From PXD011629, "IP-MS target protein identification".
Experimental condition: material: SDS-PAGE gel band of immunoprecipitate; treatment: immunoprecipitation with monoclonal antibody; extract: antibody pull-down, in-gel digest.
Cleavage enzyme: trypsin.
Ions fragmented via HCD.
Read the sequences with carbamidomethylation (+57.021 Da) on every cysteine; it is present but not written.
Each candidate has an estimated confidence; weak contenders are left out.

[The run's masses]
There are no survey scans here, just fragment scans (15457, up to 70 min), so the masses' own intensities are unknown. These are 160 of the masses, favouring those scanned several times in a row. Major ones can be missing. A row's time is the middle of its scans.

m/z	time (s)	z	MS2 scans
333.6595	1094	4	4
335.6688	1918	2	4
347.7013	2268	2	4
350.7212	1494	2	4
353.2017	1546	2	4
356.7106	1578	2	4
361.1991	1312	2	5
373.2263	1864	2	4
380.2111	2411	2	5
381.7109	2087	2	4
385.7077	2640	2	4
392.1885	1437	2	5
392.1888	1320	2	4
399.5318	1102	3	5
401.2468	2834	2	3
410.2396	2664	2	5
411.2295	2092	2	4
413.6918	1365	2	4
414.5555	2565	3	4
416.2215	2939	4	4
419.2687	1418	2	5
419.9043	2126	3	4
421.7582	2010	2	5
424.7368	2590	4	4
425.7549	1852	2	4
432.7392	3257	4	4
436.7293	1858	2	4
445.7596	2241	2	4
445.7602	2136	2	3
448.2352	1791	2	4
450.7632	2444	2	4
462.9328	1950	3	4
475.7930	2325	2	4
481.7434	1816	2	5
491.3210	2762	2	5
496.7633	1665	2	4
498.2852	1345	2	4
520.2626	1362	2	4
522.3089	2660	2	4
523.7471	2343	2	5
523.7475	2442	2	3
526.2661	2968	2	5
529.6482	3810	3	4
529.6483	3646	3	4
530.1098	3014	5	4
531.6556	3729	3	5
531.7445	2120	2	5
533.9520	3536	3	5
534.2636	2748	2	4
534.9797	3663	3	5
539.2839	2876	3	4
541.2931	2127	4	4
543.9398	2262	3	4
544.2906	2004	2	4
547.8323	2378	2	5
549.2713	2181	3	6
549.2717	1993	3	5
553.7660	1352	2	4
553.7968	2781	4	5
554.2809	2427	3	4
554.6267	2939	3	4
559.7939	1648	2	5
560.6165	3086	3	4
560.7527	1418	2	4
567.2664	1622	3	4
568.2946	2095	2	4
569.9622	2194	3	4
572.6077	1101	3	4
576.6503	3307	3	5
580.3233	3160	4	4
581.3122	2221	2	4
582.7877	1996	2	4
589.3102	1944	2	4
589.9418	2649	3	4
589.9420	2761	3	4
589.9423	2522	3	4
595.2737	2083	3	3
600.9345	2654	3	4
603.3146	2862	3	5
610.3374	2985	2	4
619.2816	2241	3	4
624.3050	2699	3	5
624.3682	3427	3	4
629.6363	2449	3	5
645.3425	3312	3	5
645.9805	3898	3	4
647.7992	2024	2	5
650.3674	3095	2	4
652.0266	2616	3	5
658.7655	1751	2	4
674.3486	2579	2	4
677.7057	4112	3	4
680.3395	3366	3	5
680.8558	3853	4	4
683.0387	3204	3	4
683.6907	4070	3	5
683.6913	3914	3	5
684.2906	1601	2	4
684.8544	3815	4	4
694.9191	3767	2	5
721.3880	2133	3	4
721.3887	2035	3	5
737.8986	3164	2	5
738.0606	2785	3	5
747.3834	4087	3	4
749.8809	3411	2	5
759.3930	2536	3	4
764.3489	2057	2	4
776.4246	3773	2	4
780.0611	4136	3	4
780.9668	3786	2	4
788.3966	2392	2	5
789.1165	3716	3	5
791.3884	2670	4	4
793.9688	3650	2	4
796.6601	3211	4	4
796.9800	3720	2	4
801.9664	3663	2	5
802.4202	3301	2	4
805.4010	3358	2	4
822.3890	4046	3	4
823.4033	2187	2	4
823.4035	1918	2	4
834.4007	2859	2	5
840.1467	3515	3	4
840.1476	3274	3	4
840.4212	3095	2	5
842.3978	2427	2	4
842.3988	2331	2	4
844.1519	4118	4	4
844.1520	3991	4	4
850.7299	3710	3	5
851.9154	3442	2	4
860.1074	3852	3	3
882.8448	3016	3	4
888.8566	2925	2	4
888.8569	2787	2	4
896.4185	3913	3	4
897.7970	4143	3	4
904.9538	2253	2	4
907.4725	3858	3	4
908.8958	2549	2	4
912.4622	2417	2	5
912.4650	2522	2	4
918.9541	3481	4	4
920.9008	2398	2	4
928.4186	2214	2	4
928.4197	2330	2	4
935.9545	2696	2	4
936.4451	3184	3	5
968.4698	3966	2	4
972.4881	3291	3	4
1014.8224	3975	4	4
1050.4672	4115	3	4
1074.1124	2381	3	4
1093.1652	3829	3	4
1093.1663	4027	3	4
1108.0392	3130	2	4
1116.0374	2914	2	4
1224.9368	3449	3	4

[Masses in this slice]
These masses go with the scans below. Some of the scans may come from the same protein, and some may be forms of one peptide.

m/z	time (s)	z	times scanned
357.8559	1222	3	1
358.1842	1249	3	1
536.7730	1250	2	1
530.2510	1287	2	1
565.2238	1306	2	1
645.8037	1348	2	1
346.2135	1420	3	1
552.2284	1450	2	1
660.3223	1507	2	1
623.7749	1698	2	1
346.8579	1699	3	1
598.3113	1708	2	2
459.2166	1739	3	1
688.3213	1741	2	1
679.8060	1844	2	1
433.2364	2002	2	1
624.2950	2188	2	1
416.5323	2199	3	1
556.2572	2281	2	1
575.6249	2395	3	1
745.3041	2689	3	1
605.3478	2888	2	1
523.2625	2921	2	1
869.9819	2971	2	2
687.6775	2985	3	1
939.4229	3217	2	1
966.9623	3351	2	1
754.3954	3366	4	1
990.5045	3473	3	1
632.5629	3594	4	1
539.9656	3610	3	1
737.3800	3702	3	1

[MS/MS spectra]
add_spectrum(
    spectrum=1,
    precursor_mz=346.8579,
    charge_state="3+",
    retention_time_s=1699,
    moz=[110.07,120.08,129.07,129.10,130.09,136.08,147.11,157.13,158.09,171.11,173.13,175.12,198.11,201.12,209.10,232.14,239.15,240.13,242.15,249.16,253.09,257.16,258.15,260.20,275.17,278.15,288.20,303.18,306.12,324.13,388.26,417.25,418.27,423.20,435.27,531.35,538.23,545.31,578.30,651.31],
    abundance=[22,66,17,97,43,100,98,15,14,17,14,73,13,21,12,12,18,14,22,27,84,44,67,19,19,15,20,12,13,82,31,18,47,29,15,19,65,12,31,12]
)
Matched peaks: 147.11 (y1 +K), 275.17 (y2 +Q), 388.26 (y3 +I), 239.15 (y6+++ +VDL), 253.09 (b2 +DH), 324.13 (b3 +A), 423.20 (b4 +V), 538.23 (b5 +D), 651.31 (b6 +L), 129.10 (y1-H2O), 130.09 (y1-NH3), 257.16 (y2-H2O), 258.15 (y2-NH3), 306.12 (b3-H2O), 171.11 (AV internal), 209.10 (HA internal), 242.15 (IQ internal), 110.07 (immonium H)
Proposed peptide: DHAVDLIQK
ID confidence: confident, 99%
From: Complement C4-A (C4A, P0C0L4, Homo sapiens) (or a close relative)

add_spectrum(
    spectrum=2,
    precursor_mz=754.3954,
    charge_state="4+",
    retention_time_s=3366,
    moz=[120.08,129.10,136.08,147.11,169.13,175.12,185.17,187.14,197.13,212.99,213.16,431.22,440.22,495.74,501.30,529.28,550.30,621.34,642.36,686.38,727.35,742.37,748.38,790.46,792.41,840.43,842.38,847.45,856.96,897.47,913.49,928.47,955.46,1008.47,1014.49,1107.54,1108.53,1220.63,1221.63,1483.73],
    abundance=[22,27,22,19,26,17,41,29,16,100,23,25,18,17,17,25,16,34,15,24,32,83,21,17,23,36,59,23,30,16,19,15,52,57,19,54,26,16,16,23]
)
Matched peaks: 147.11 (y1 +K), 501.30 (y5), 686.38 (y7 +NA), 213.16 (b2 +VI), 856.96 (b15++), 913.49 (b16++ +L), 129.10 (y1-H2O), 897.47 (y9-CH4SO), 185.17 (a2)
Proposed peptide: VISDKDLELLLDRSDLIDQM[+15.9949]NASGPIK
ID confidence: possible, 60%
From: Lymphoid-specific helicase (HELLS, Q9NRZ9, Homo sapiens), if the peptide is right

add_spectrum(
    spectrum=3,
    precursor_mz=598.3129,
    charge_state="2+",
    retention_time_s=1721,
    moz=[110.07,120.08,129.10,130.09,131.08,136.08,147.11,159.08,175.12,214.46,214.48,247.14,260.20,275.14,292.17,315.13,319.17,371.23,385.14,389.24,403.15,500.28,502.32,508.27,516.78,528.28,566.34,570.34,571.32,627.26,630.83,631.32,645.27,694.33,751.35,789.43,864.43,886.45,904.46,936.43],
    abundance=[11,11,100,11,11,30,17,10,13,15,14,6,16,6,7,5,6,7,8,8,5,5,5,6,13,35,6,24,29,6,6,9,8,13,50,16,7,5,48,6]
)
Matched peaks: 147.11 (y1 +K), 260.20 (y2 +L), 389.24 (y3 +E), 502.32 (y4 +L), 789.43 (y7 +GTE), 904.46 (y8 +D), 516.78 (y9++ +K), 292.17 (b2 +YK), 936.43 (b8), 129.10 (y1-H2O), 130.09 (y1-NH3), 371.23 (y3-H2O), 886.45 (y8-H2O), 508.27 (y9-NH3++), 275.14 (b2-NH3), 403.15 (DGTE internal), 136.08 (immonium Y)
Proposed peptide: YKDGTELELK
ID confidence: confident, 99%
From: Delta(14)-sterol reductase LBR (LBR, Q14739, Homo sapiens)

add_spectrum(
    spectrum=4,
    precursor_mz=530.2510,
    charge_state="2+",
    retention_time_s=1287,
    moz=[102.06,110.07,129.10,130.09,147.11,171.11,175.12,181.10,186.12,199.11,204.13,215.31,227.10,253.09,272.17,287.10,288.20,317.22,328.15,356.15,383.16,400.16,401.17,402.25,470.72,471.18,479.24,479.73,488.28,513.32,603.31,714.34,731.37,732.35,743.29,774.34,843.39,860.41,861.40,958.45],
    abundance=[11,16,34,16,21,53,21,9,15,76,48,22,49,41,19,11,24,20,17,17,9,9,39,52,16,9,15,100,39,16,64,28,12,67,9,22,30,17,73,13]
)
Matched peaks: 147.11 (y1 +K), 204.13 (y2 +G), 317.22 (y3 +L), 488.28 (y5 +GN), 603.31 (y6 +N[+0.9840]), 732.35 (y7 +E), 861.40 (y8 +E), 958.45 (y9 +P), 479.73 (y9++), 199.11 (b2 +TP), 328.15 (b3 +E), 743.29 (b7), 129.10 (y1-H2O), 130.09 (y1-NH3), 186.12 (y2-H2O), 714.34 (y7-H2O), 843.39 (y8-H2O), 470.72 (y9-H2O++), 181.10 (b2-H2O), 171.11 (a2), 227.10 (PE internal), 287.10 (N[+0.9840]GN internal), 356.15 (PEE internal), 471.18 (PEEN[+0.9840] internal), 102.06 (immonium E)
Proposed peptide: TPEEN[+0.9840]GNLGK
ID confidence: confident, 98%
From: Zinc finger MYM-type protein 3 (ZMYM3, Q14202, Homo sapiens)

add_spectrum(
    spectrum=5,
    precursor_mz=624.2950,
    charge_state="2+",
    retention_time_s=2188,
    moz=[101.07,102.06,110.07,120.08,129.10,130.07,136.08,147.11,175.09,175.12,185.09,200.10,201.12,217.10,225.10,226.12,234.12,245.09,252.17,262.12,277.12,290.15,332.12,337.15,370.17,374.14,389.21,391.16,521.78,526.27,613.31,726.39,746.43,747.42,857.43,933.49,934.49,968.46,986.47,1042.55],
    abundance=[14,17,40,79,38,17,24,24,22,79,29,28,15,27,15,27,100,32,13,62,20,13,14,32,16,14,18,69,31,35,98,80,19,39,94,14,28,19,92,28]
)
Matched peaks: 175.12 (y1 +R), 290.15 (y2 +D), 389.21 (y3 +V), 526.27 (y4 +H), 613.31 (y5 +S), 726.39 (y6 +L), 857.43 (y7 +M), 986.47 (y8 +E), 262.12 (b2 +NF), 391.16 (b3 +E), 968.46 (y8-H2O), 245.09 (b2-NH3), 374.14 (b3-NH3), 234.12 (a2), 201.12 (LS internal), 225.10 (SH internal), 277.12 (FE internal), 102.06 (immonium E), 110.07 (immonium H), 120.08 (immonium F)
Proposed peptide: NFEMLSHVDR
ID confidence: confident, 99%
From: Zinc finger MYM-type protein 3 (ZMYM3, Q14202, Homo sapiens)

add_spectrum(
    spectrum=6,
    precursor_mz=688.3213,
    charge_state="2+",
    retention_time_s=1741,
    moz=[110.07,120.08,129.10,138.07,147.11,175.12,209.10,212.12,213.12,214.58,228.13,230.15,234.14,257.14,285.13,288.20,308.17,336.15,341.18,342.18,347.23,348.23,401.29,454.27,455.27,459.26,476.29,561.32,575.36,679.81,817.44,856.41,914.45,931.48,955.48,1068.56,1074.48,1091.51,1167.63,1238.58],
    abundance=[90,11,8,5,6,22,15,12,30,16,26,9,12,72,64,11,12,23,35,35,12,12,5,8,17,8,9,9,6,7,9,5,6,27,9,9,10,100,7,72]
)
Matched peaks: 175.12 (y1 +R), 288.20 (y2 +L), 401.29 (y3 +L), 561.32 (y4 +C), 817.44 (y6 +QQ), 931.48 (y7 +N), 1091.51 (y8 +C), 1238.58 (y9 +F), 285.13 (b2 +HF), 914.45 (y7-NH3), 1074.48 (y8-NH3), 257.14 (a2), 679.81 (prec-NH3++), 110.07 (immonium H), 120.08 (immonium F)
Proposed peptide: HFCNQQCLLR
ID confidence: confident, 99%
From: Zinc finger MYM-type protein 3 (ZMYM3, Q14202, Homo sapiens)

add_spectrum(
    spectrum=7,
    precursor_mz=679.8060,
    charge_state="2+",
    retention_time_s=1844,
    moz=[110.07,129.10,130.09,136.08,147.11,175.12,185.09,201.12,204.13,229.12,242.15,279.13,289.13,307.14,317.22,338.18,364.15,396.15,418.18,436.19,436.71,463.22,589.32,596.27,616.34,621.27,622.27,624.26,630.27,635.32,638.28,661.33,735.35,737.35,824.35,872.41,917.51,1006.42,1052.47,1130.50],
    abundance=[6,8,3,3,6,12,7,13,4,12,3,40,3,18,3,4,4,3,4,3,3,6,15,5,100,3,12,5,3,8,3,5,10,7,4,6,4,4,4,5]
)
Matched peaks: 147.11 (y1 +K), 307.14 (y2 +C), 436.19 (y3 +E), 622.27 (y4 +W), 735.35 (y5 +L), 872.41 (y6 +H), 436.71 (y6++), 1130.50 (y8 +EE), 630.27 (y9++ +E), 229.12 (b2 +VE), 624.26 (b5 +EEH), 737.35 (b6 +L), 1052.47 (b8 +WE), 129.10 (y1-H2O), 130.09 (y1-NH3), 289.13 (y2-H2O), 418.18 (y3-H2O), 621.27 (y9-H2O++), 201.12 (a2), 596.27 (a5), 396.15 (EEH internal), 110.07 (immonium H)
Proposed peptide: VEEEHLWECK
ID confidence: confident, 99%
From: Zinc finger MYM-type protein 3 (ZMYM3, Q14202, Homo sapiens)

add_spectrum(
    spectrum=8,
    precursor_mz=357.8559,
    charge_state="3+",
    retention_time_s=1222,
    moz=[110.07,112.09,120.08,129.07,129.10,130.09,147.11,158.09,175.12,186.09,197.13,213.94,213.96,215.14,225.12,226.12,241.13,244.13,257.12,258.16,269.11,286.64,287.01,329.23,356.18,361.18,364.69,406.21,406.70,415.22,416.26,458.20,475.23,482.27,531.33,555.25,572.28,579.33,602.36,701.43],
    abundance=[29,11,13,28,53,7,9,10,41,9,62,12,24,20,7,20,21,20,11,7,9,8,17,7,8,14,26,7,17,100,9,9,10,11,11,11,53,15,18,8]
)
Matched peaks: 175.12 (y1 +R), 361.18 (y3 +GE), 475.23 (y4 +N), 572.28 (y5 +P), 286.64 (y5++), 364.69 (y6++ +R), 415.22 (y7++ +T), 158.09 (y1-NH3), 458.20 (y4-NH3), 555.25 (y5-NH3), 356.18 (y6-NH3++), 406.21 (y7-H2O++), 406.70 (y7-NH3++), 225.12 (b2-H2O), 482.27 (b4-H2O), 579.33 (b5-H2O), 215.14 (a2), 258.16 (TR internal), 112.09 (immonium R-NH3)
Proposed peptide: EITRPNGER
ID confidence: confident, 99%
From: Zinc finger MYM-type protein 3 (ZMYM3, Q14202, Homo sapiens)

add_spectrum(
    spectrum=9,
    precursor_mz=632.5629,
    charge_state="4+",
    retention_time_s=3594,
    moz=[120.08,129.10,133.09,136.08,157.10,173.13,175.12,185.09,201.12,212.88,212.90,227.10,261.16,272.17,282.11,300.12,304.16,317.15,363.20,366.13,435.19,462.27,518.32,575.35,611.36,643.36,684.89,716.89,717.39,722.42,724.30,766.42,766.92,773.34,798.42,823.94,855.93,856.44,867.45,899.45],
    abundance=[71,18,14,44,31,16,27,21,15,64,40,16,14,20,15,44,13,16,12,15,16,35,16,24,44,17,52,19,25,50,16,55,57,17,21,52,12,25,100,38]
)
Matched peaks: 175.12 (y1 +R), 363.20 (y3 +ST), 462.27 (y4 +V), 575.35 (y5 +L), 722.42 (y6 +F), 773.34 (b13++), 120.08 (immonium F)
Proposed peptide: EKNM[+15.9949]HSFNTDPEVFIFLVSTR
ID confidence: probable, 90%
From: Lymphoid-specific helicase (HELLS, Q9NRZ9, Homo sapiens)

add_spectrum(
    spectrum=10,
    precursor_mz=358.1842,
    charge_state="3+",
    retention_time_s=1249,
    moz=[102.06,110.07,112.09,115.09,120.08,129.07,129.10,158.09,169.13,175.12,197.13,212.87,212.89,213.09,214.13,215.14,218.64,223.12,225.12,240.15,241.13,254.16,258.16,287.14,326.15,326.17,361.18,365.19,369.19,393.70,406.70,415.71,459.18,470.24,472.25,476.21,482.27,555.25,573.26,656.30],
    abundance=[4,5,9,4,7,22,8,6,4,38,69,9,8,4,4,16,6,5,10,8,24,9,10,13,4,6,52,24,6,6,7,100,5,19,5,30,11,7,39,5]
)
Relative to scan 8, the neutral mass is about 0.98 Da heavier. Recurring here: that scan's y1 and y3. Shifted by that mass, divided by the ion's charge: scan 8's y4 to 476.21, y5 to 573.26, y5++ to 287.14, y6++ to 365.19, y7++ to 415.71.
Matched peaks: 175.12 (y1 +R), 361.18 (y3 +GE), 476.21 (y4 +N[+0.9840]), 573.26 (y5 +P), 287.14 (y5++), 365.19 (y6++ +R), 415.71 (y7++ +T), 472.25 (y8++ +I), 158.09 (y1-NH3), 459.18 (y4-NH3), 555.25 (y5-H2O), 406.70 (y7-H2O++), 225.12 (b2-H2O), 326.17 (b3-H2O), 482.27 (b4-H2O), 102.06 (a1), 215.14 (a2), 213.09 (PN[+0.9840] internal), 240.15 (TR-H2O internal), 254.16 (RP internal), 258.16 (TR internal), 369.19 (RPN[+0.9840] internal), 470.24 (TRPN[+0.9840] internal), 112.09 (immonium R-NH3)
Proposed peptide: EITRPN[+0.9840]GER
ID confidence: confident, 99%
From: Zinc finger MYM-type protein 3 (ZMYM3, Q14202, Homo sapiens)

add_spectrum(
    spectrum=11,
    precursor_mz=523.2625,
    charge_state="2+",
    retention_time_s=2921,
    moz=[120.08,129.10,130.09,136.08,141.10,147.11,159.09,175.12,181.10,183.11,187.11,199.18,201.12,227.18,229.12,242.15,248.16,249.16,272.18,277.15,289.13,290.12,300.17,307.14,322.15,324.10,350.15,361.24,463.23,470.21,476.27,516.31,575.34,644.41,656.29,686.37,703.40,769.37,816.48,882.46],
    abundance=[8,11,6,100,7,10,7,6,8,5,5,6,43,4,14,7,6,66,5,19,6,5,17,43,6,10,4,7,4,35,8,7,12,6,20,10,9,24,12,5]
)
Matched peaks: 147.11 (y1 +K), 307.14 (y2 +C), 470.21 (y3 +Y), 656.29 (y4 +W), 769.37 (y5 +L), 882.46 (y6 +L), 277.15 (b2 +YL), 129.10 (y1-H2O), 130.09 (y1-NH3), 289.13 (y2-H2O), 290.12 (y2-NH3), 249.16 (a2), 199.18 (LL-CO internal), 227.18 (LL internal), 272.18 (LW-CO internal), 300.17 (LW internal), 322.15 (WY-CO internal), 324.10 (YC internal), 350.15 (WY internal), 463.23 (LWY internal), 136.08 (immonium Y), 159.09 (immonium W)
Proposed peptide: YLLWYCK
ID confidence: confident, 99%
From: Zinc finger MYM-type protein 3 (ZMYM3, Q14202, Homo sapiens)

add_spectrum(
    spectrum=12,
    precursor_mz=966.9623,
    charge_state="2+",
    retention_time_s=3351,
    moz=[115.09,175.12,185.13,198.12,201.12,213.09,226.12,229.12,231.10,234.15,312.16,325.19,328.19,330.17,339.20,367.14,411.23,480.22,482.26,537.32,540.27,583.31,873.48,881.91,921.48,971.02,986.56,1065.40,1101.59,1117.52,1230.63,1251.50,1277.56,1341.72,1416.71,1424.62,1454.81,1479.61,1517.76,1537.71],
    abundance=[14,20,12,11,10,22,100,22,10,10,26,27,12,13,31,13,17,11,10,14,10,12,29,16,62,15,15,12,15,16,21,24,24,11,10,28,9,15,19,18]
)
Matched peaks: 234.15 (y2 +SK), 482.26 (y4 +TF), 583.31 (y5 +T), 1117.52 (y10), 1277.56 (y11 +C), 1424.62 (y12 +F), 1537.71 (y13 +L), 881.91 (y15++ +PQ)
Proposed peptide: GLPQLFCSSSCLTTFSK
ID confidence: confident, 99%
From: Zinc finger MYM-type protein 3 (ZMYM3, Q14202, Homo sapiens)

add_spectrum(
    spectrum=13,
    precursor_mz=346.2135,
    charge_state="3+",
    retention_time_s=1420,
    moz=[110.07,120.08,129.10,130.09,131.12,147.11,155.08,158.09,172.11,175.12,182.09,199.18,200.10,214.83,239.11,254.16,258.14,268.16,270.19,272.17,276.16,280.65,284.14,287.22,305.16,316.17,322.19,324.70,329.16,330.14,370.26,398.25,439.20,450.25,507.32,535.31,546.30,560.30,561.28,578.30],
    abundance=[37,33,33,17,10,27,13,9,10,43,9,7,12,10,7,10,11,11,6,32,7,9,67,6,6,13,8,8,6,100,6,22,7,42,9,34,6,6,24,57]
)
Matched peaks: 147.11 (y1 +K), 276.16 (y2 +E), 270.19 (b2 +RL), 398.25 (b3 +Q), 535.31 (b4 +H), 268.16 (b4++), 324.70 (b5++ +L), 129.10 (y1-H2O), 130.09 (y1-NH3), 258.14 (y2-H2O), 370.26 (a3), 507.32 (a4), 110.07 (immonium H)
Proposed peptide: RLQHLLEK
ID confidence: confident, 99%
From: Lymphoid-specific helicase (HELLS, Q9NRZ9, Homo sapiens)

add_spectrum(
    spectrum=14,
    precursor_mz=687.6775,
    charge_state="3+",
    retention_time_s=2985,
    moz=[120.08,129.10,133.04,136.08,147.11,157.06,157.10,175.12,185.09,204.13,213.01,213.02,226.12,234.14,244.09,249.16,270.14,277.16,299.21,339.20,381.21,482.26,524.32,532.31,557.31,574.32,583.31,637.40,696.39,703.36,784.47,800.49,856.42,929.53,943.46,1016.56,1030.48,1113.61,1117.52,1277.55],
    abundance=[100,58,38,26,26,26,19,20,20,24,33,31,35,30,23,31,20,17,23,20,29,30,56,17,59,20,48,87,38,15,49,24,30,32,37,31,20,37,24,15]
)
Compared with scan 12, this peptide measures about 128.10 Da heavier. Shared peaks include scan 12's y2, y4, y5, y10 and y11.
Matched peaks: 147.11 (y1 +K), 234.14 (y2 +S), 381.21 (y3 +F), 482.26 (y4 +T), 583.31 (y5 +T), 696.39 (y6 +L), 856.42 (y7 +C), 943.46 (y8 +S), 1030.48 (y9 +S), 1117.52 (y10 +S), 1277.55 (y11 +C), 299.21 (b3 +KGL), 524.32 (b5 +PQ), 637.40 (b6 +L), 784.47 (b7 +F), 129.10 (y1-H2O), 226.12 (PQ internal), 339.20 (LPQ internal), 120.08 (immonium F), 133.04 (immonium C(cam))
Proposed peptide: KGLPQLFCSSSCLTTFSK
ID confidence: confident, 99%
From: Zinc finger MYM-type protein 3 (ZMYM3, Q14202, Homo sapiens)

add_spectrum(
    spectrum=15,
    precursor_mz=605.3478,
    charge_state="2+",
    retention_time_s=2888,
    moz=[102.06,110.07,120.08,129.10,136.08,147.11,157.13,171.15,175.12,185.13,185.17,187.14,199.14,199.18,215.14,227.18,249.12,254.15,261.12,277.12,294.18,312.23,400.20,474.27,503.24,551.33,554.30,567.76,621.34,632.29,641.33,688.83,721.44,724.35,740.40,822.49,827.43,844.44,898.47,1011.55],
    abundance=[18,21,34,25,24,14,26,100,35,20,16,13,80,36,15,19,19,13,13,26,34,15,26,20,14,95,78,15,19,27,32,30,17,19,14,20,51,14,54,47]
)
Matched peaks: 147.11 (y1 +K), 294.18 (y2 +F), 554.30 (y4 +PY), 641.33 (y5 +S), 740.40 (y6 +V), 827.43 (y7 +S), 898.47 (y8 +A), 1011.55 (y9 +L), 199.14 (b2 +VV), 312.23 (b3 +L), 129.10 (y1-H2O), 171.15 (a2), 157.13 (LA-CO internal), 185.13 (LA internal), 261.12 (PY internal), 120.08 (immonium F), 136.08 (immonium Y)
Proposed peptide: VVLASVSPYFK
ID confidence: confident, 99%
From: Kelch-like protein 28 (KLHL28, Q9NXS3, Homo sapiens)

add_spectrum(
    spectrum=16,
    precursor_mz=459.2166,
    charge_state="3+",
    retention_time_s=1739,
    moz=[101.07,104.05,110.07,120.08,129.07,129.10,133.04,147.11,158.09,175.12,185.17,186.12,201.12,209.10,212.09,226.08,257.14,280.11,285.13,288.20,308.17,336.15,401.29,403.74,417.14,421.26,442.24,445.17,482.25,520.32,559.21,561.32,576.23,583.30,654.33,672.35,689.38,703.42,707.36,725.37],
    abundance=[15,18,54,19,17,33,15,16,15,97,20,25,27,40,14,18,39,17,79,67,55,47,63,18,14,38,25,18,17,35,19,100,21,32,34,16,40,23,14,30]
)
Same neutral mass as scan 6, at another charge and at about the same time. The peaks in common include that scan's b2, y1, y2, y3 and y4.
Matched peaks: 175.12 (y1 +R), 288.20 (y2 +L), 401.29 (y3 +L), 561.32 (y4 +C), 689.38 (y5 +Q), 285.13 (b2 +HF), 445.17 (b3 +C), 559.21 (b4 +N), 280.11 (b4++), 158.09 (y1-NH3), 672.35 (y5-NH3), 257.14 (a2), 101.07 (immonium Q), 110.07 (immonium H), 120.08 (immonium F), 133.04 (immonium C(cam))
Proposed peptide: HFCNQQCLLR
ID confidence: confident, 99%
From: Zinc finger MYM-type protein 3 (ZMYM3, Q14202, Homo sapiens)

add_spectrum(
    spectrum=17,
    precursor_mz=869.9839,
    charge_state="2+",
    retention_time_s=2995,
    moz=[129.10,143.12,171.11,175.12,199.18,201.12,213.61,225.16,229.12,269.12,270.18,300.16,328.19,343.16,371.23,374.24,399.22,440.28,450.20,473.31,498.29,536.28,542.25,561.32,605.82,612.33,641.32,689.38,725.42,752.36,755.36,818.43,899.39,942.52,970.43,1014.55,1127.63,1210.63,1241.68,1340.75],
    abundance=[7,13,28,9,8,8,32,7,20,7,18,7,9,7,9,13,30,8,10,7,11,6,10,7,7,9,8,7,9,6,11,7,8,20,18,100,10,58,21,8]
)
Matched peaks: 374.24 (y3 +NLK), 473.31 (y4 +V), 689.38 (y6 +SE), 818.43 (y7 +E), 1014.55 (y9 +PV), 1127.63 (y10 +I), 1241.68 (y11 +N), 1340.75 (y12 +V), 171.11 (b2 +AV), 270.18 (b3 +V), 399.22 (b4 +E), 498.29 (b5 +V), 612.33 (b6 +N), 725.42 (b7 +I), 129.10 (y1-H2O), 143.12 (a2), 371.23 (a4), 201.12 (VE-CO internal), 229.12 (VE internal), 328.19 (VVE internal), 343.16 (EVN internal), 542.25 (PVESE internal), 641.32 (PVESEV internal)
Proposed peptide: AVVEVNIPVESEVNLK
ID confidence: confident, 99%
From: Lymphoid-specific helicase (HELLS, Q9NRZ9, Homo sapiens)
Probable co-eluting peptide: HGLEVSEM[+15.9949]AVSELPGNPNAVWTVR [z=3] - 175.12 (y1), 536.28 (b5), 561.32 (y4), 752.36 (b7), 899.39 (b8), 942.52 (y8), 970.43 (b9), 1210.63 (y11)

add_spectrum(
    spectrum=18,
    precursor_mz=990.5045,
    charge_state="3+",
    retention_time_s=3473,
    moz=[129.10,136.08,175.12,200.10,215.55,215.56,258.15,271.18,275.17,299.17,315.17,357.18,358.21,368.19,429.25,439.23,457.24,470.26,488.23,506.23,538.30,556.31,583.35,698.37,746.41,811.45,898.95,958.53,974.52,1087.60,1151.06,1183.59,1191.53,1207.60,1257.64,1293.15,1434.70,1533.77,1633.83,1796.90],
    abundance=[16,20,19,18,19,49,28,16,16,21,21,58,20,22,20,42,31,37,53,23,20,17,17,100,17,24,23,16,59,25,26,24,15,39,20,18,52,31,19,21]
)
Matched peaks: 275.17 (y2 +QK), 1183.59 (y11), 1434.70 (y14 +GGH), 1533.77 (y15 +V), 1151.06 (y21++), 1207.60 (y22++ +I), 258.15 (b3 +TGV), 315.17 (b4 +G), 457.24 (b6 +AA), 556.31 (b7 +V), 129.10 (y1-H2O), 368.19 (b5-H2O), 439.23 (b6-H2O), 538.30 (b7-H2O), 429.25 (a6), 200.10 (GAA internal), 299.17 (VGAA internal), 506.23 (IDNY internal), 136.08 (immonium Y)
Proposed peptide: TGVGAAVIDNYLYVVGGHSGSSYLNTVQK
ID confidence: probable, 90%
From: Kelch-like protein 28 (KLHL28, Q9NXS3, Homo sapiens)

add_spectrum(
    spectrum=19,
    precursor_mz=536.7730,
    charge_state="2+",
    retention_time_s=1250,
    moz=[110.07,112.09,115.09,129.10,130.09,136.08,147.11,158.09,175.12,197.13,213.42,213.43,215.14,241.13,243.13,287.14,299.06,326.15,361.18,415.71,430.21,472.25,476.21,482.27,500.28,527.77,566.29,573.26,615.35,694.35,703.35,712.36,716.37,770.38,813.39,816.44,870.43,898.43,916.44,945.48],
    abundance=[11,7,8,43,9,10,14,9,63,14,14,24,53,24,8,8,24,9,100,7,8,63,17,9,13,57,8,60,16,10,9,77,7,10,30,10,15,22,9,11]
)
The same neutral mass as scan 10, in a different charge state and at about the same time. Shared peaks include scan 10's y1, y3, y4, y5, y5++, y7++ and y8++.
Matched peaks: 175.12 (y1 +R), 361.18 (y3 +GE), 476.21 (y4 +N[+0.9840]), 573.26 (y5 +P), 287.14 (y5++), 415.71 (y7++ +TR), 472.25 (y8++ +I), 243.13 (b2 +EI), 500.28 (b4 +TR), 712.36 (b6 +PN[+0.9840]), 898.43 (b8 +GE), 158.09 (y1-NH3), 813.39 (y7-NH3), 482.27 (b4-H2O), 694.35 (b6-H2O), 215.14 (a2), 870.43 (a8), 527.77 (prec-H2O++), 112.09 (immonium R-NH3)
Proposed peptide: EITRPN[+0.9840]GER
ID confidence: confident, 99%
From: Zinc finger MYM-type protein 3 (ZMYM3, Q14202, Homo sapiens)

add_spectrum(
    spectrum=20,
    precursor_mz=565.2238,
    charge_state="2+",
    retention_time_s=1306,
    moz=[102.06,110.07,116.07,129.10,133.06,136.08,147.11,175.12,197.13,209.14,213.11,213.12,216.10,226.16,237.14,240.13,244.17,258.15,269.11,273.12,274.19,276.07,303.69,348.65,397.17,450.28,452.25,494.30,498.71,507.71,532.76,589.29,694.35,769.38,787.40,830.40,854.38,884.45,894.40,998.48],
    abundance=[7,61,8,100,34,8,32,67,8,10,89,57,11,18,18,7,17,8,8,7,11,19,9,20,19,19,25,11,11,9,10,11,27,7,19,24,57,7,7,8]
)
Matched peaks: 175.12 (y1 +R), 450.28 (y3 +FK), 694.35 (y5 +ED), 854.38 (y6 +C), 507.71 (y7++ +C), 276.07 (b2 +DC), 498.71 (y7-H2O++), 102.06 (immonium E)
Proposed peptide: DCCEDFKR
ID confidence: confident, 99%
From: Zinc finger MYM-type protein 3 (ZMYM3, Q14202, Homo sapiens)

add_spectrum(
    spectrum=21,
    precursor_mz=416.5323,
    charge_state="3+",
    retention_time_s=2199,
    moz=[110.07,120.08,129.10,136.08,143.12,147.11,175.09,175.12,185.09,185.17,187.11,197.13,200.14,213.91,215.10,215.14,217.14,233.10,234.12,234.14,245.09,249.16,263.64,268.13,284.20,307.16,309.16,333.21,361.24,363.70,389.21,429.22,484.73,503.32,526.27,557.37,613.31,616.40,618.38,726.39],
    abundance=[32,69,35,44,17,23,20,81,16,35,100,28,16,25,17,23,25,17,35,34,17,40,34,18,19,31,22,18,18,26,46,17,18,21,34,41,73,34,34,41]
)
Same neutral mass as scan 5, at another charge and at about the same time. Recurring here: scan 5's y1, y3, y4, y5 and y6.
Matched peaks: 175.12 (y1 +R), 389.21 (y3 +VD), 526.27 (y4 +H), 263.64 (y4++), 613.31 (y5 +S), 307.16 (y5++), 726.39 (y6 +L), 363.70 (y6++), 429.22 (y7++ +M), 484.73 (y8-H2O++), 245.09 (b2-NH3), 234.12 (a2), 187.11 (VD-CO internal), 215.10 (VD internal), 110.07 (immonium H), 120.08 (immonium F)
Proposed peptide: NFEMLSHVDR
ID confidence: confident, 99%
From: Zinc finger MYM-type protein 3 (ZMYM3, Q14202, Homo sapiens)

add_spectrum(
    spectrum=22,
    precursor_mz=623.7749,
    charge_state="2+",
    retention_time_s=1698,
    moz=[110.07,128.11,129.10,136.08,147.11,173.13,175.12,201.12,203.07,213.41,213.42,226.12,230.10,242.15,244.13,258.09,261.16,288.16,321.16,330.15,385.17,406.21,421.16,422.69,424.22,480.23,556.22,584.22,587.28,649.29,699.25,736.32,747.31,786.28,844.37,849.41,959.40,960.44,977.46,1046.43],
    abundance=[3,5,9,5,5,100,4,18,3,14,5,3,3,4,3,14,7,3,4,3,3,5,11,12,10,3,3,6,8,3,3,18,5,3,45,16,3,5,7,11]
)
Matched peaks: 147.11 (y1 +K), 261.16 (y2 +N), 424.22 (y3 +Y), 587.28 (y4 +Y), 747.31 (y5 +C), 844.37 (y6 +P), 422.69 (y6++), 959.40 (y7 +D), 1046.43 (y8 +S), 201.12 (b2 +SL), 288.16 (b3 +S), 129.10 (y1-H2O), 244.13 (y2-NH3), 385.17 (b4-H2O), 173.13 (a2), 203.07 (SD internal), 230.10 (PC-CO internal), 258.09 (PC internal), 421.16 (PCY internal), 584.22 (PCYY internal), 136.08 (immonium Y)
Proposed peptide: SLSDPCYYNK
ID confidence: confident, 99%
From: Zinc finger MYM-type protein 3 (ZMYM3, Q14202, Homo sapiens)

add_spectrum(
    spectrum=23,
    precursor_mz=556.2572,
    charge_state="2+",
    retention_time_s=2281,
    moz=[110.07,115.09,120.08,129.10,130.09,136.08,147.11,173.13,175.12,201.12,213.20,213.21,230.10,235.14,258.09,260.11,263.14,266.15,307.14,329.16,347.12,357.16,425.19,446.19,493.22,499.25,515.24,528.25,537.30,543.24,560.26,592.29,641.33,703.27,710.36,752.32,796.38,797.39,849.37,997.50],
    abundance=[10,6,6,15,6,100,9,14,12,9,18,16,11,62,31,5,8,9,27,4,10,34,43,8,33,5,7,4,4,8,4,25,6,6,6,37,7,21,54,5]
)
Matched peaks: 147.11 (y1 +K), 307.14 (y2 +C), 493.22 (y3 +W), 592.29 (y4 +V), 752.32 (y5 +C), 849.37 (y6 +P), 425.19 (y6++), 263.14 (b2 +VY), 129.10 (y1-H2O), 130.09 (y1-NH3), 235.14 (a2), 230.10 (PC-CO internal), 258.09 (PC internal), 260.11 (CV internal), 347.12 (WC internal), 357.16 (PCV internal), 446.19 (CVW internal), 543.24 (PCVW internal), 703.27 (PCVWC internal), 136.08 (immonium Y)
Proposed peptide: VYPCVWCK
ID confidence: confident, 99%
From: Zinc finger MYM-type protein 3 (ZMYM3, Q14202, Homo sapiens)

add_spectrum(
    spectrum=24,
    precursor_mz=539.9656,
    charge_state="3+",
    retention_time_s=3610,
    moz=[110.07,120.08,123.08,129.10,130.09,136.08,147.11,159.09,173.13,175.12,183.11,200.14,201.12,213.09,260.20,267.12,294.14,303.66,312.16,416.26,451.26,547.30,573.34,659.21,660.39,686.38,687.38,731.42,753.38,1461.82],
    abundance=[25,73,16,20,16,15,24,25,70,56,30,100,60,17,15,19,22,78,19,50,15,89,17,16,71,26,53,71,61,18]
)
Matched peaks: 175.12 (y1 +R), 416.26 (y3 +IQ), 547.30 (y4 +M), 660.39 (y5 +L), 731.42 (y6 +A), 201.12 (b2 +TV), 183.11 (b2-H2O), 312.16 (b3-NH3), 173.13 (a2)
Proposed peptide: TVQCIATIALMIQR
ID confidence: probable, 90%
From: Lymphoid-specific helicase (HELLS, Q9NRZ9, Homo sapiens)

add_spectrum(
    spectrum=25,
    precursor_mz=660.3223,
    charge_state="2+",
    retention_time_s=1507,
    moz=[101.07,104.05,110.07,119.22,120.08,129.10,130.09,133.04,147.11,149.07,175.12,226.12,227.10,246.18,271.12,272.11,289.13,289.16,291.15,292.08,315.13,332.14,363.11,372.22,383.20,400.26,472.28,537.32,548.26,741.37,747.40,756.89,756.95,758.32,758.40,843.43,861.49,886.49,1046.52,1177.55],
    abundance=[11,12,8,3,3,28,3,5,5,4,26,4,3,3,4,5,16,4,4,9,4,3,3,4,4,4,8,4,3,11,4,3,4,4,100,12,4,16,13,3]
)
Matched peaks: 175.12 (y1 +R), 289.16 (y2 +N), 548.26 (y4 +MQ), 758.40 (y6 +PL), 886.49 (y7 +K), 1046.52 (y8 +C), 1177.55 (y9 +M), 741.37 (y6-NH3), 289.13 (CK internal), 292.08 (MC internal), 363.11 (AMC internal), 101.07 (immonium Q), 104.05 (immonium M), 133.04 (immonium C(cam))
Proposed peptide: AAMCKPLMQNR
ID confidence: confident, 99%
From: Zinc finger MYM-type protein 3 (ZMYM3, Q14202, Homo sapiens)

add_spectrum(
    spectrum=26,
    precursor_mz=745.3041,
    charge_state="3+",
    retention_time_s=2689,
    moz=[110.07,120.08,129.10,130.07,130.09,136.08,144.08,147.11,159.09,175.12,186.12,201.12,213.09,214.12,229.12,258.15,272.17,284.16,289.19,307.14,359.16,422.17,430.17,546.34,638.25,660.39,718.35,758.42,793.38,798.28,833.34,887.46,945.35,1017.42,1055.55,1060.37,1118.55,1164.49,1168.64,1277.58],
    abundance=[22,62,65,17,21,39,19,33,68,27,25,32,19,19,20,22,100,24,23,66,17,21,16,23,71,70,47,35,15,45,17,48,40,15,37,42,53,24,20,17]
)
Matched peaks: 147.11 (y1 +K), 307.14 (y2 +C), 422.17 (y3 +D), 638.25 (y5 +SE), 798.28 (y6 +C), 945.35 (y7 +F), 1060.37 (y8 +D), 258.15 (b3 +GVT), 130.09 (y1-NH3), 129.10 (a2), 359.16 (TEQ internal), 120.08 (immonium F), 159.09 (immonium W)
Proposed peptide: GVTEQLDGSTWDFCSEDCK
ID confidence: probable, 90%
From: Zinc finger MYM-type protein 3 (ZMYM3, Q14202, Homo sapiens)

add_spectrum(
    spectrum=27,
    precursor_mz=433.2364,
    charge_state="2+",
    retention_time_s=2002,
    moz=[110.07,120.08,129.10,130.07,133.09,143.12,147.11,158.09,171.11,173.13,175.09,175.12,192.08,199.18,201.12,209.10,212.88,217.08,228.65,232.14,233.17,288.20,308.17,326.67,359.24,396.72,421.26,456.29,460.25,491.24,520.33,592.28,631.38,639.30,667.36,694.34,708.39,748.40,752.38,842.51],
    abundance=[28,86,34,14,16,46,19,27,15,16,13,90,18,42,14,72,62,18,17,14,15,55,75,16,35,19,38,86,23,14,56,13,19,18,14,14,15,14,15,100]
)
Matched peaks: 147.11 (y1 +K), 639.30 (y5), 752.38 (y6 +L), 129.10 (y1-H2O), 199.18 (a2), 120.08 (immonium F)
Proposed peptide: ILDTFEK
ID confidence: probable, 90%
From: Integrin alpha-L (ITGAL, P20701, Homo sapiens)

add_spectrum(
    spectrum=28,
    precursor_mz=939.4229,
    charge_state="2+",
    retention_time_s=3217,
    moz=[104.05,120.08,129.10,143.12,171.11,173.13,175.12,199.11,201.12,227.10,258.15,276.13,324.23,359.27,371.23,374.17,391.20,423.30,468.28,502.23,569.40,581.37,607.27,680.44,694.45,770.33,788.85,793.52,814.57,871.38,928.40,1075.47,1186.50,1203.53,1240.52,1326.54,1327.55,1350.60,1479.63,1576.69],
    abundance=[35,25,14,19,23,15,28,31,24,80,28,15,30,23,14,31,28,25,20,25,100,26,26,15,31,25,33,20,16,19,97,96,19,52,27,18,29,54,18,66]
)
Matched peaks: 175.12 (y1 +R), 391.20 (y3 +SE), 607.27 (y5 +SE), 770.33 (y6 +Y), 871.38 (y7 +T), 928.40 (y8 +G), 1075.47 (y9 +F), 1203.53 (y10 +Q), 1350.60 (y11 +F), 1479.63 (y12 +E), 1576.69 (y13 +P), 788.85 (y13++), 171.11 (b2 +GL), 374.17 (y3-NH3), 502.23 (y4-H2O), 1186.50 (y10-NH3), 143.12 (a2), 199.11 (PE-CO internal), 227.10 (PE internal), 276.13 (FQ internal), 104.05 (immonium M), 120.08 (immonium F)
Proposed peptide: GLMPEFQFGTYSESER
ID confidence: confident, 99%
From: Lipid scramblase CLPTM1L (CLPTM1L, Q96KA5, Homo sapiens)

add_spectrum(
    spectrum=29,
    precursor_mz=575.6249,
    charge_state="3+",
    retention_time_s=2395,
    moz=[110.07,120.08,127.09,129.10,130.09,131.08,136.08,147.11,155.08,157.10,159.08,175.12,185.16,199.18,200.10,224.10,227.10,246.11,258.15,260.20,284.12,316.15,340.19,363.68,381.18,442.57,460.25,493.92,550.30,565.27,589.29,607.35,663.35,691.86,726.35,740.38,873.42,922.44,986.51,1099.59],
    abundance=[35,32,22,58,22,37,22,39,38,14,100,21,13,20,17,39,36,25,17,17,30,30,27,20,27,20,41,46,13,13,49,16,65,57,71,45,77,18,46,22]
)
Matched peaks: 147.11 (y1 +K), 460.25 (y4 +GQQ), 589.29 (y5 +E), 726.35 (y6 +H), 363.68 (y6++), 873.42 (y7 +F), 986.51 (y8 +L), 1099.59 (y9 +L), 550.30 (y9++), 663.35 (y11++ +PE), 691.86 (y12++ +G), 740.38 (y13++ +P), 493.92 (y13+++), 159.08 (b2 +TG), 246.11 (b3 +S), 129.10 (y1-H2O), 130.09 (y1-NH3), 258.15 (y2-NH3), 131.08 (a2), 127.09 (PG-CO internal), 155.08 (PG internal), 227.10 (PE internal), 284.12 (GPE internal), 340.19 (PEL internal), 381.18 (PGPE internal), 607.35 (PGPELL internal), 110.07 (immonium H), 120.08 (immonium F)
Proposed peptide: TGSPGPELLFHEGQQK
ID confidence: confident, 99%
From: Zinc finger MYM-type protein 3 (ZMYM3, Q14202, Homo sapiens)

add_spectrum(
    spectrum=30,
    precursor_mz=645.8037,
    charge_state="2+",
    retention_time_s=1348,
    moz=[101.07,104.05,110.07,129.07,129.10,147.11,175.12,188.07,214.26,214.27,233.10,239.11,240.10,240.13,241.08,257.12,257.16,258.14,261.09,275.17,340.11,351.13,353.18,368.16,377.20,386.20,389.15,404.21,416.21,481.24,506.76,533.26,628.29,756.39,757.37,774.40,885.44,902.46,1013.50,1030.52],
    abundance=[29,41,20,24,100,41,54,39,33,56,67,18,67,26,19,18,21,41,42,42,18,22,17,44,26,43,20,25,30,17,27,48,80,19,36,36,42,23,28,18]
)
Matched peaks: 147.11 (y1 +K), 275.17 (y2 +Q), 404.21 (y3 +E), 533.26 (y4 +E), 774.40 (y6 +QL), 902.46 (y7 +Q), 1030.52 (y8 +Q), 261.09 (b2 +ME), 389.15 (b3 +Q), 129.10 (y1-H2O), 257.16 (y2-H2O), 258.14 (y2-NH3), 386.20 (y3-H2O), 756.39 (y6-H2O), 757.37 (y6-NH3), 885.44 (y7-NH3), 1013.50 (y8-NH3), 506.76 (y8-H2O++), 233.10 (a2), 257.12 (QQ internal), 101.07 (immonium Q), 104.05 (immonium M)
Proposed peptide: MEQQQLEEQK
ID confidence: confident, 99%
From: Lymphoid-specific helicase (HELLS, Q9NRZ9, Homo sapiens)

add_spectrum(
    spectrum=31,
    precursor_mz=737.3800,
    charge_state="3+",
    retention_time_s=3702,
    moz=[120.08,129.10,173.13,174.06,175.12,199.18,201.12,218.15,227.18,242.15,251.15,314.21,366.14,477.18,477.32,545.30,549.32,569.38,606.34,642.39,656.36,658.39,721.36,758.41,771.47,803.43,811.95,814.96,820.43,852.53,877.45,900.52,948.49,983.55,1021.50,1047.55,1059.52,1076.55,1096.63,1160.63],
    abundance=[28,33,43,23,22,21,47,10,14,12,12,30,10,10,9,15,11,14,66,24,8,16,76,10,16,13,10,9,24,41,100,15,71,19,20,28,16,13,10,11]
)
Matched peaks: 175.12 (y1 +R), 549.32 (y4 +FQV), 606.34 (y5 +G), 721.36 (y6 +D), 820.43 (y7 +V), 877.45 (y8 +G), 948.49 (y9 +A), 1076.55 (y10 +Q), 656.36 (b6), 803.43 (b7 +F), 1021.50 (b8 +W[+31.9898]), 1059.52 (y10-NH3), 242.15 (LQ internal), 366.14 (FW[+31.9898] internal), 120.08 (immonium F)
Proposed peptide: VKDALEFW[+31.9898]LQAGVDGFQVR
ID confidence: probable, 90%
From: Amino acid transporter heavy chain SLC3A2 (SLC3A2, P08195, Homo sapiens)

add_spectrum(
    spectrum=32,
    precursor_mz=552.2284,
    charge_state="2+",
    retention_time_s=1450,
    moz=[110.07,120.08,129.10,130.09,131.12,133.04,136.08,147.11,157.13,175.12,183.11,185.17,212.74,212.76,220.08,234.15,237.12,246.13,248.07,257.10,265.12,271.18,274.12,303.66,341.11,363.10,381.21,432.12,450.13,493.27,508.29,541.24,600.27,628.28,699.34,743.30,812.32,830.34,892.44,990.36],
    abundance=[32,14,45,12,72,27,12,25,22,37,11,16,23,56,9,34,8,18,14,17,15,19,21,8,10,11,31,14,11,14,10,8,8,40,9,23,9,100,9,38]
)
Matched peaks: 147.11 (y1 +K), 234.15 (y2 +S), 381.21 (y3 +F), 541.24 (y4 +C), 628.28 (y5 +S), 743.30 (y6 +D), 830.34 (y7 +S), 990.36 (y8 +C), 274.12 (b2 +LC), 129.10 (y1-H2O), 130.09 (y1-NH3), 812.32 (y7-H2O), 246.13 (a2), 220.08 (CS-CO internal), 248.07 (CS internal), 363.10 (CSD internal), 450.13 (CSDS internal), 120.08 (immonium F), 133.04 (immonium C(cam))
Proposed peptide: LCSDSCFSK
ID confidence: confident, 99%
From: Zinc finger MYM-type protein 3 (ZMYM3, Q14202, Homo sapiens)

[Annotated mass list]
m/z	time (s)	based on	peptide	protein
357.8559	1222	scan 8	EITRPNGER	ZMYM3
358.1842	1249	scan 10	EITRPN[+0.9840]GER	ZMYM3
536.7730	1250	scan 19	EITRPN[+0.9840]GER	ZMYM3
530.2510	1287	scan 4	TPEEN[+0.9840]GNLGK	ZMYM3
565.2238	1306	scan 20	DCCEDFKR	ZMYM3
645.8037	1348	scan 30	MEQQQLEEQK	HELLS
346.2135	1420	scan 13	RLQHLLEK	HELLS
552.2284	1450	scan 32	LCSDSCFSK	ZMYM3
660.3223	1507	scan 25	AAMCKPLMQNR	ZMYM3
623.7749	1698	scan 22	SLSDPCYYNK	ZMYM3
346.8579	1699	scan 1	DHAVDLIQK	C4A (or a close relative)
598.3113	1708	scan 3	YKDGTELELK	LBR
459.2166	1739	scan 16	HFCNQQCLLR	ZMYM3
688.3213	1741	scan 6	HFCNQQCLLR	ZMYM3
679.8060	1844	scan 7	VEEEHLWECK	ZMYM3
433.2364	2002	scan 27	ILDTFEK	ITGAL
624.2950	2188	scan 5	NFEMLSHVDR	ZMYM3
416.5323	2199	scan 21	NFEMLSHVDR	ZMYM3
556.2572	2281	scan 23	VYPCVWCK	ZMYM3
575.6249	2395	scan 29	TGSPGPELLFHEGQQK	ZMYM3
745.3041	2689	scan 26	GVTEQLDGSTWDFCSEDCK	ZMYM3
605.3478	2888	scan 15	VVLASVSPYFK	KLHL28
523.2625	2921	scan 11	YLLWYCK	ZMYM3
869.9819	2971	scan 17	AVVEVNIPVESEVNLK	HELLS
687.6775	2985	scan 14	KGLPQLFCSSSCLTTFSK	ZMYM3
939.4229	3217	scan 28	GLMPEFQFGTYSESER	CLPTM1L
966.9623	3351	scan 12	GLPQLFCSSSCLTTFSK	ZMYM3
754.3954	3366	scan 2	VISDKDLELLLDRSDLIDQM[+15.9949]NASGPIK (uncertain)	HELLS, if the peptide is right
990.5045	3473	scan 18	TGVGAAVIDNYLYVVGGHSGSSYLNTVQK	KLHL28
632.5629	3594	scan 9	EKNM[+15.9949]HSFNTDPEVFIFLVSTR	HELLS
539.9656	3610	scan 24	TVQCIATIALMIQR	HELLS
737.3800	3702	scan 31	VKDALEFW[+31.9898]LQAGVDGFQVR	SLC3A2

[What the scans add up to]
- Scans 4, 5, 6, 7, 8, 10, 11, 12, 14, 16, 19, 20, 21, 22, 23, 25, 26, 29 and 32: 15 peptides of Zinc finger MYM-type protein 3 (ZMYM3, Q14202, Homo sapiens). These scans cover residues 328-345, 431-439, 462-477, 495-502, 507-516, 552-561, 618-625, 689-707, 710-716, 741-750, 795-804, 832-842, 1121-1129 and 1189-1198 of its 1370 residues.
- Scans 9, 13, 17, 24 and 30: 5 peptides of Lymphoid-specific helicase (HELLS, Q9NRZ9, Homo sapiens). These scans cover residues 67-74, 86-95, 255-268, 544-559 and 655-675 of its 838 residues. Scan 2 may belong here too.
- Scans 15 and 18: 2 peptides of Kelch-like protein 28 (KLHL28, Q9NXS3, Homo sapiens). These scans cover residues 51-61 and 517-545 of its 571 residues.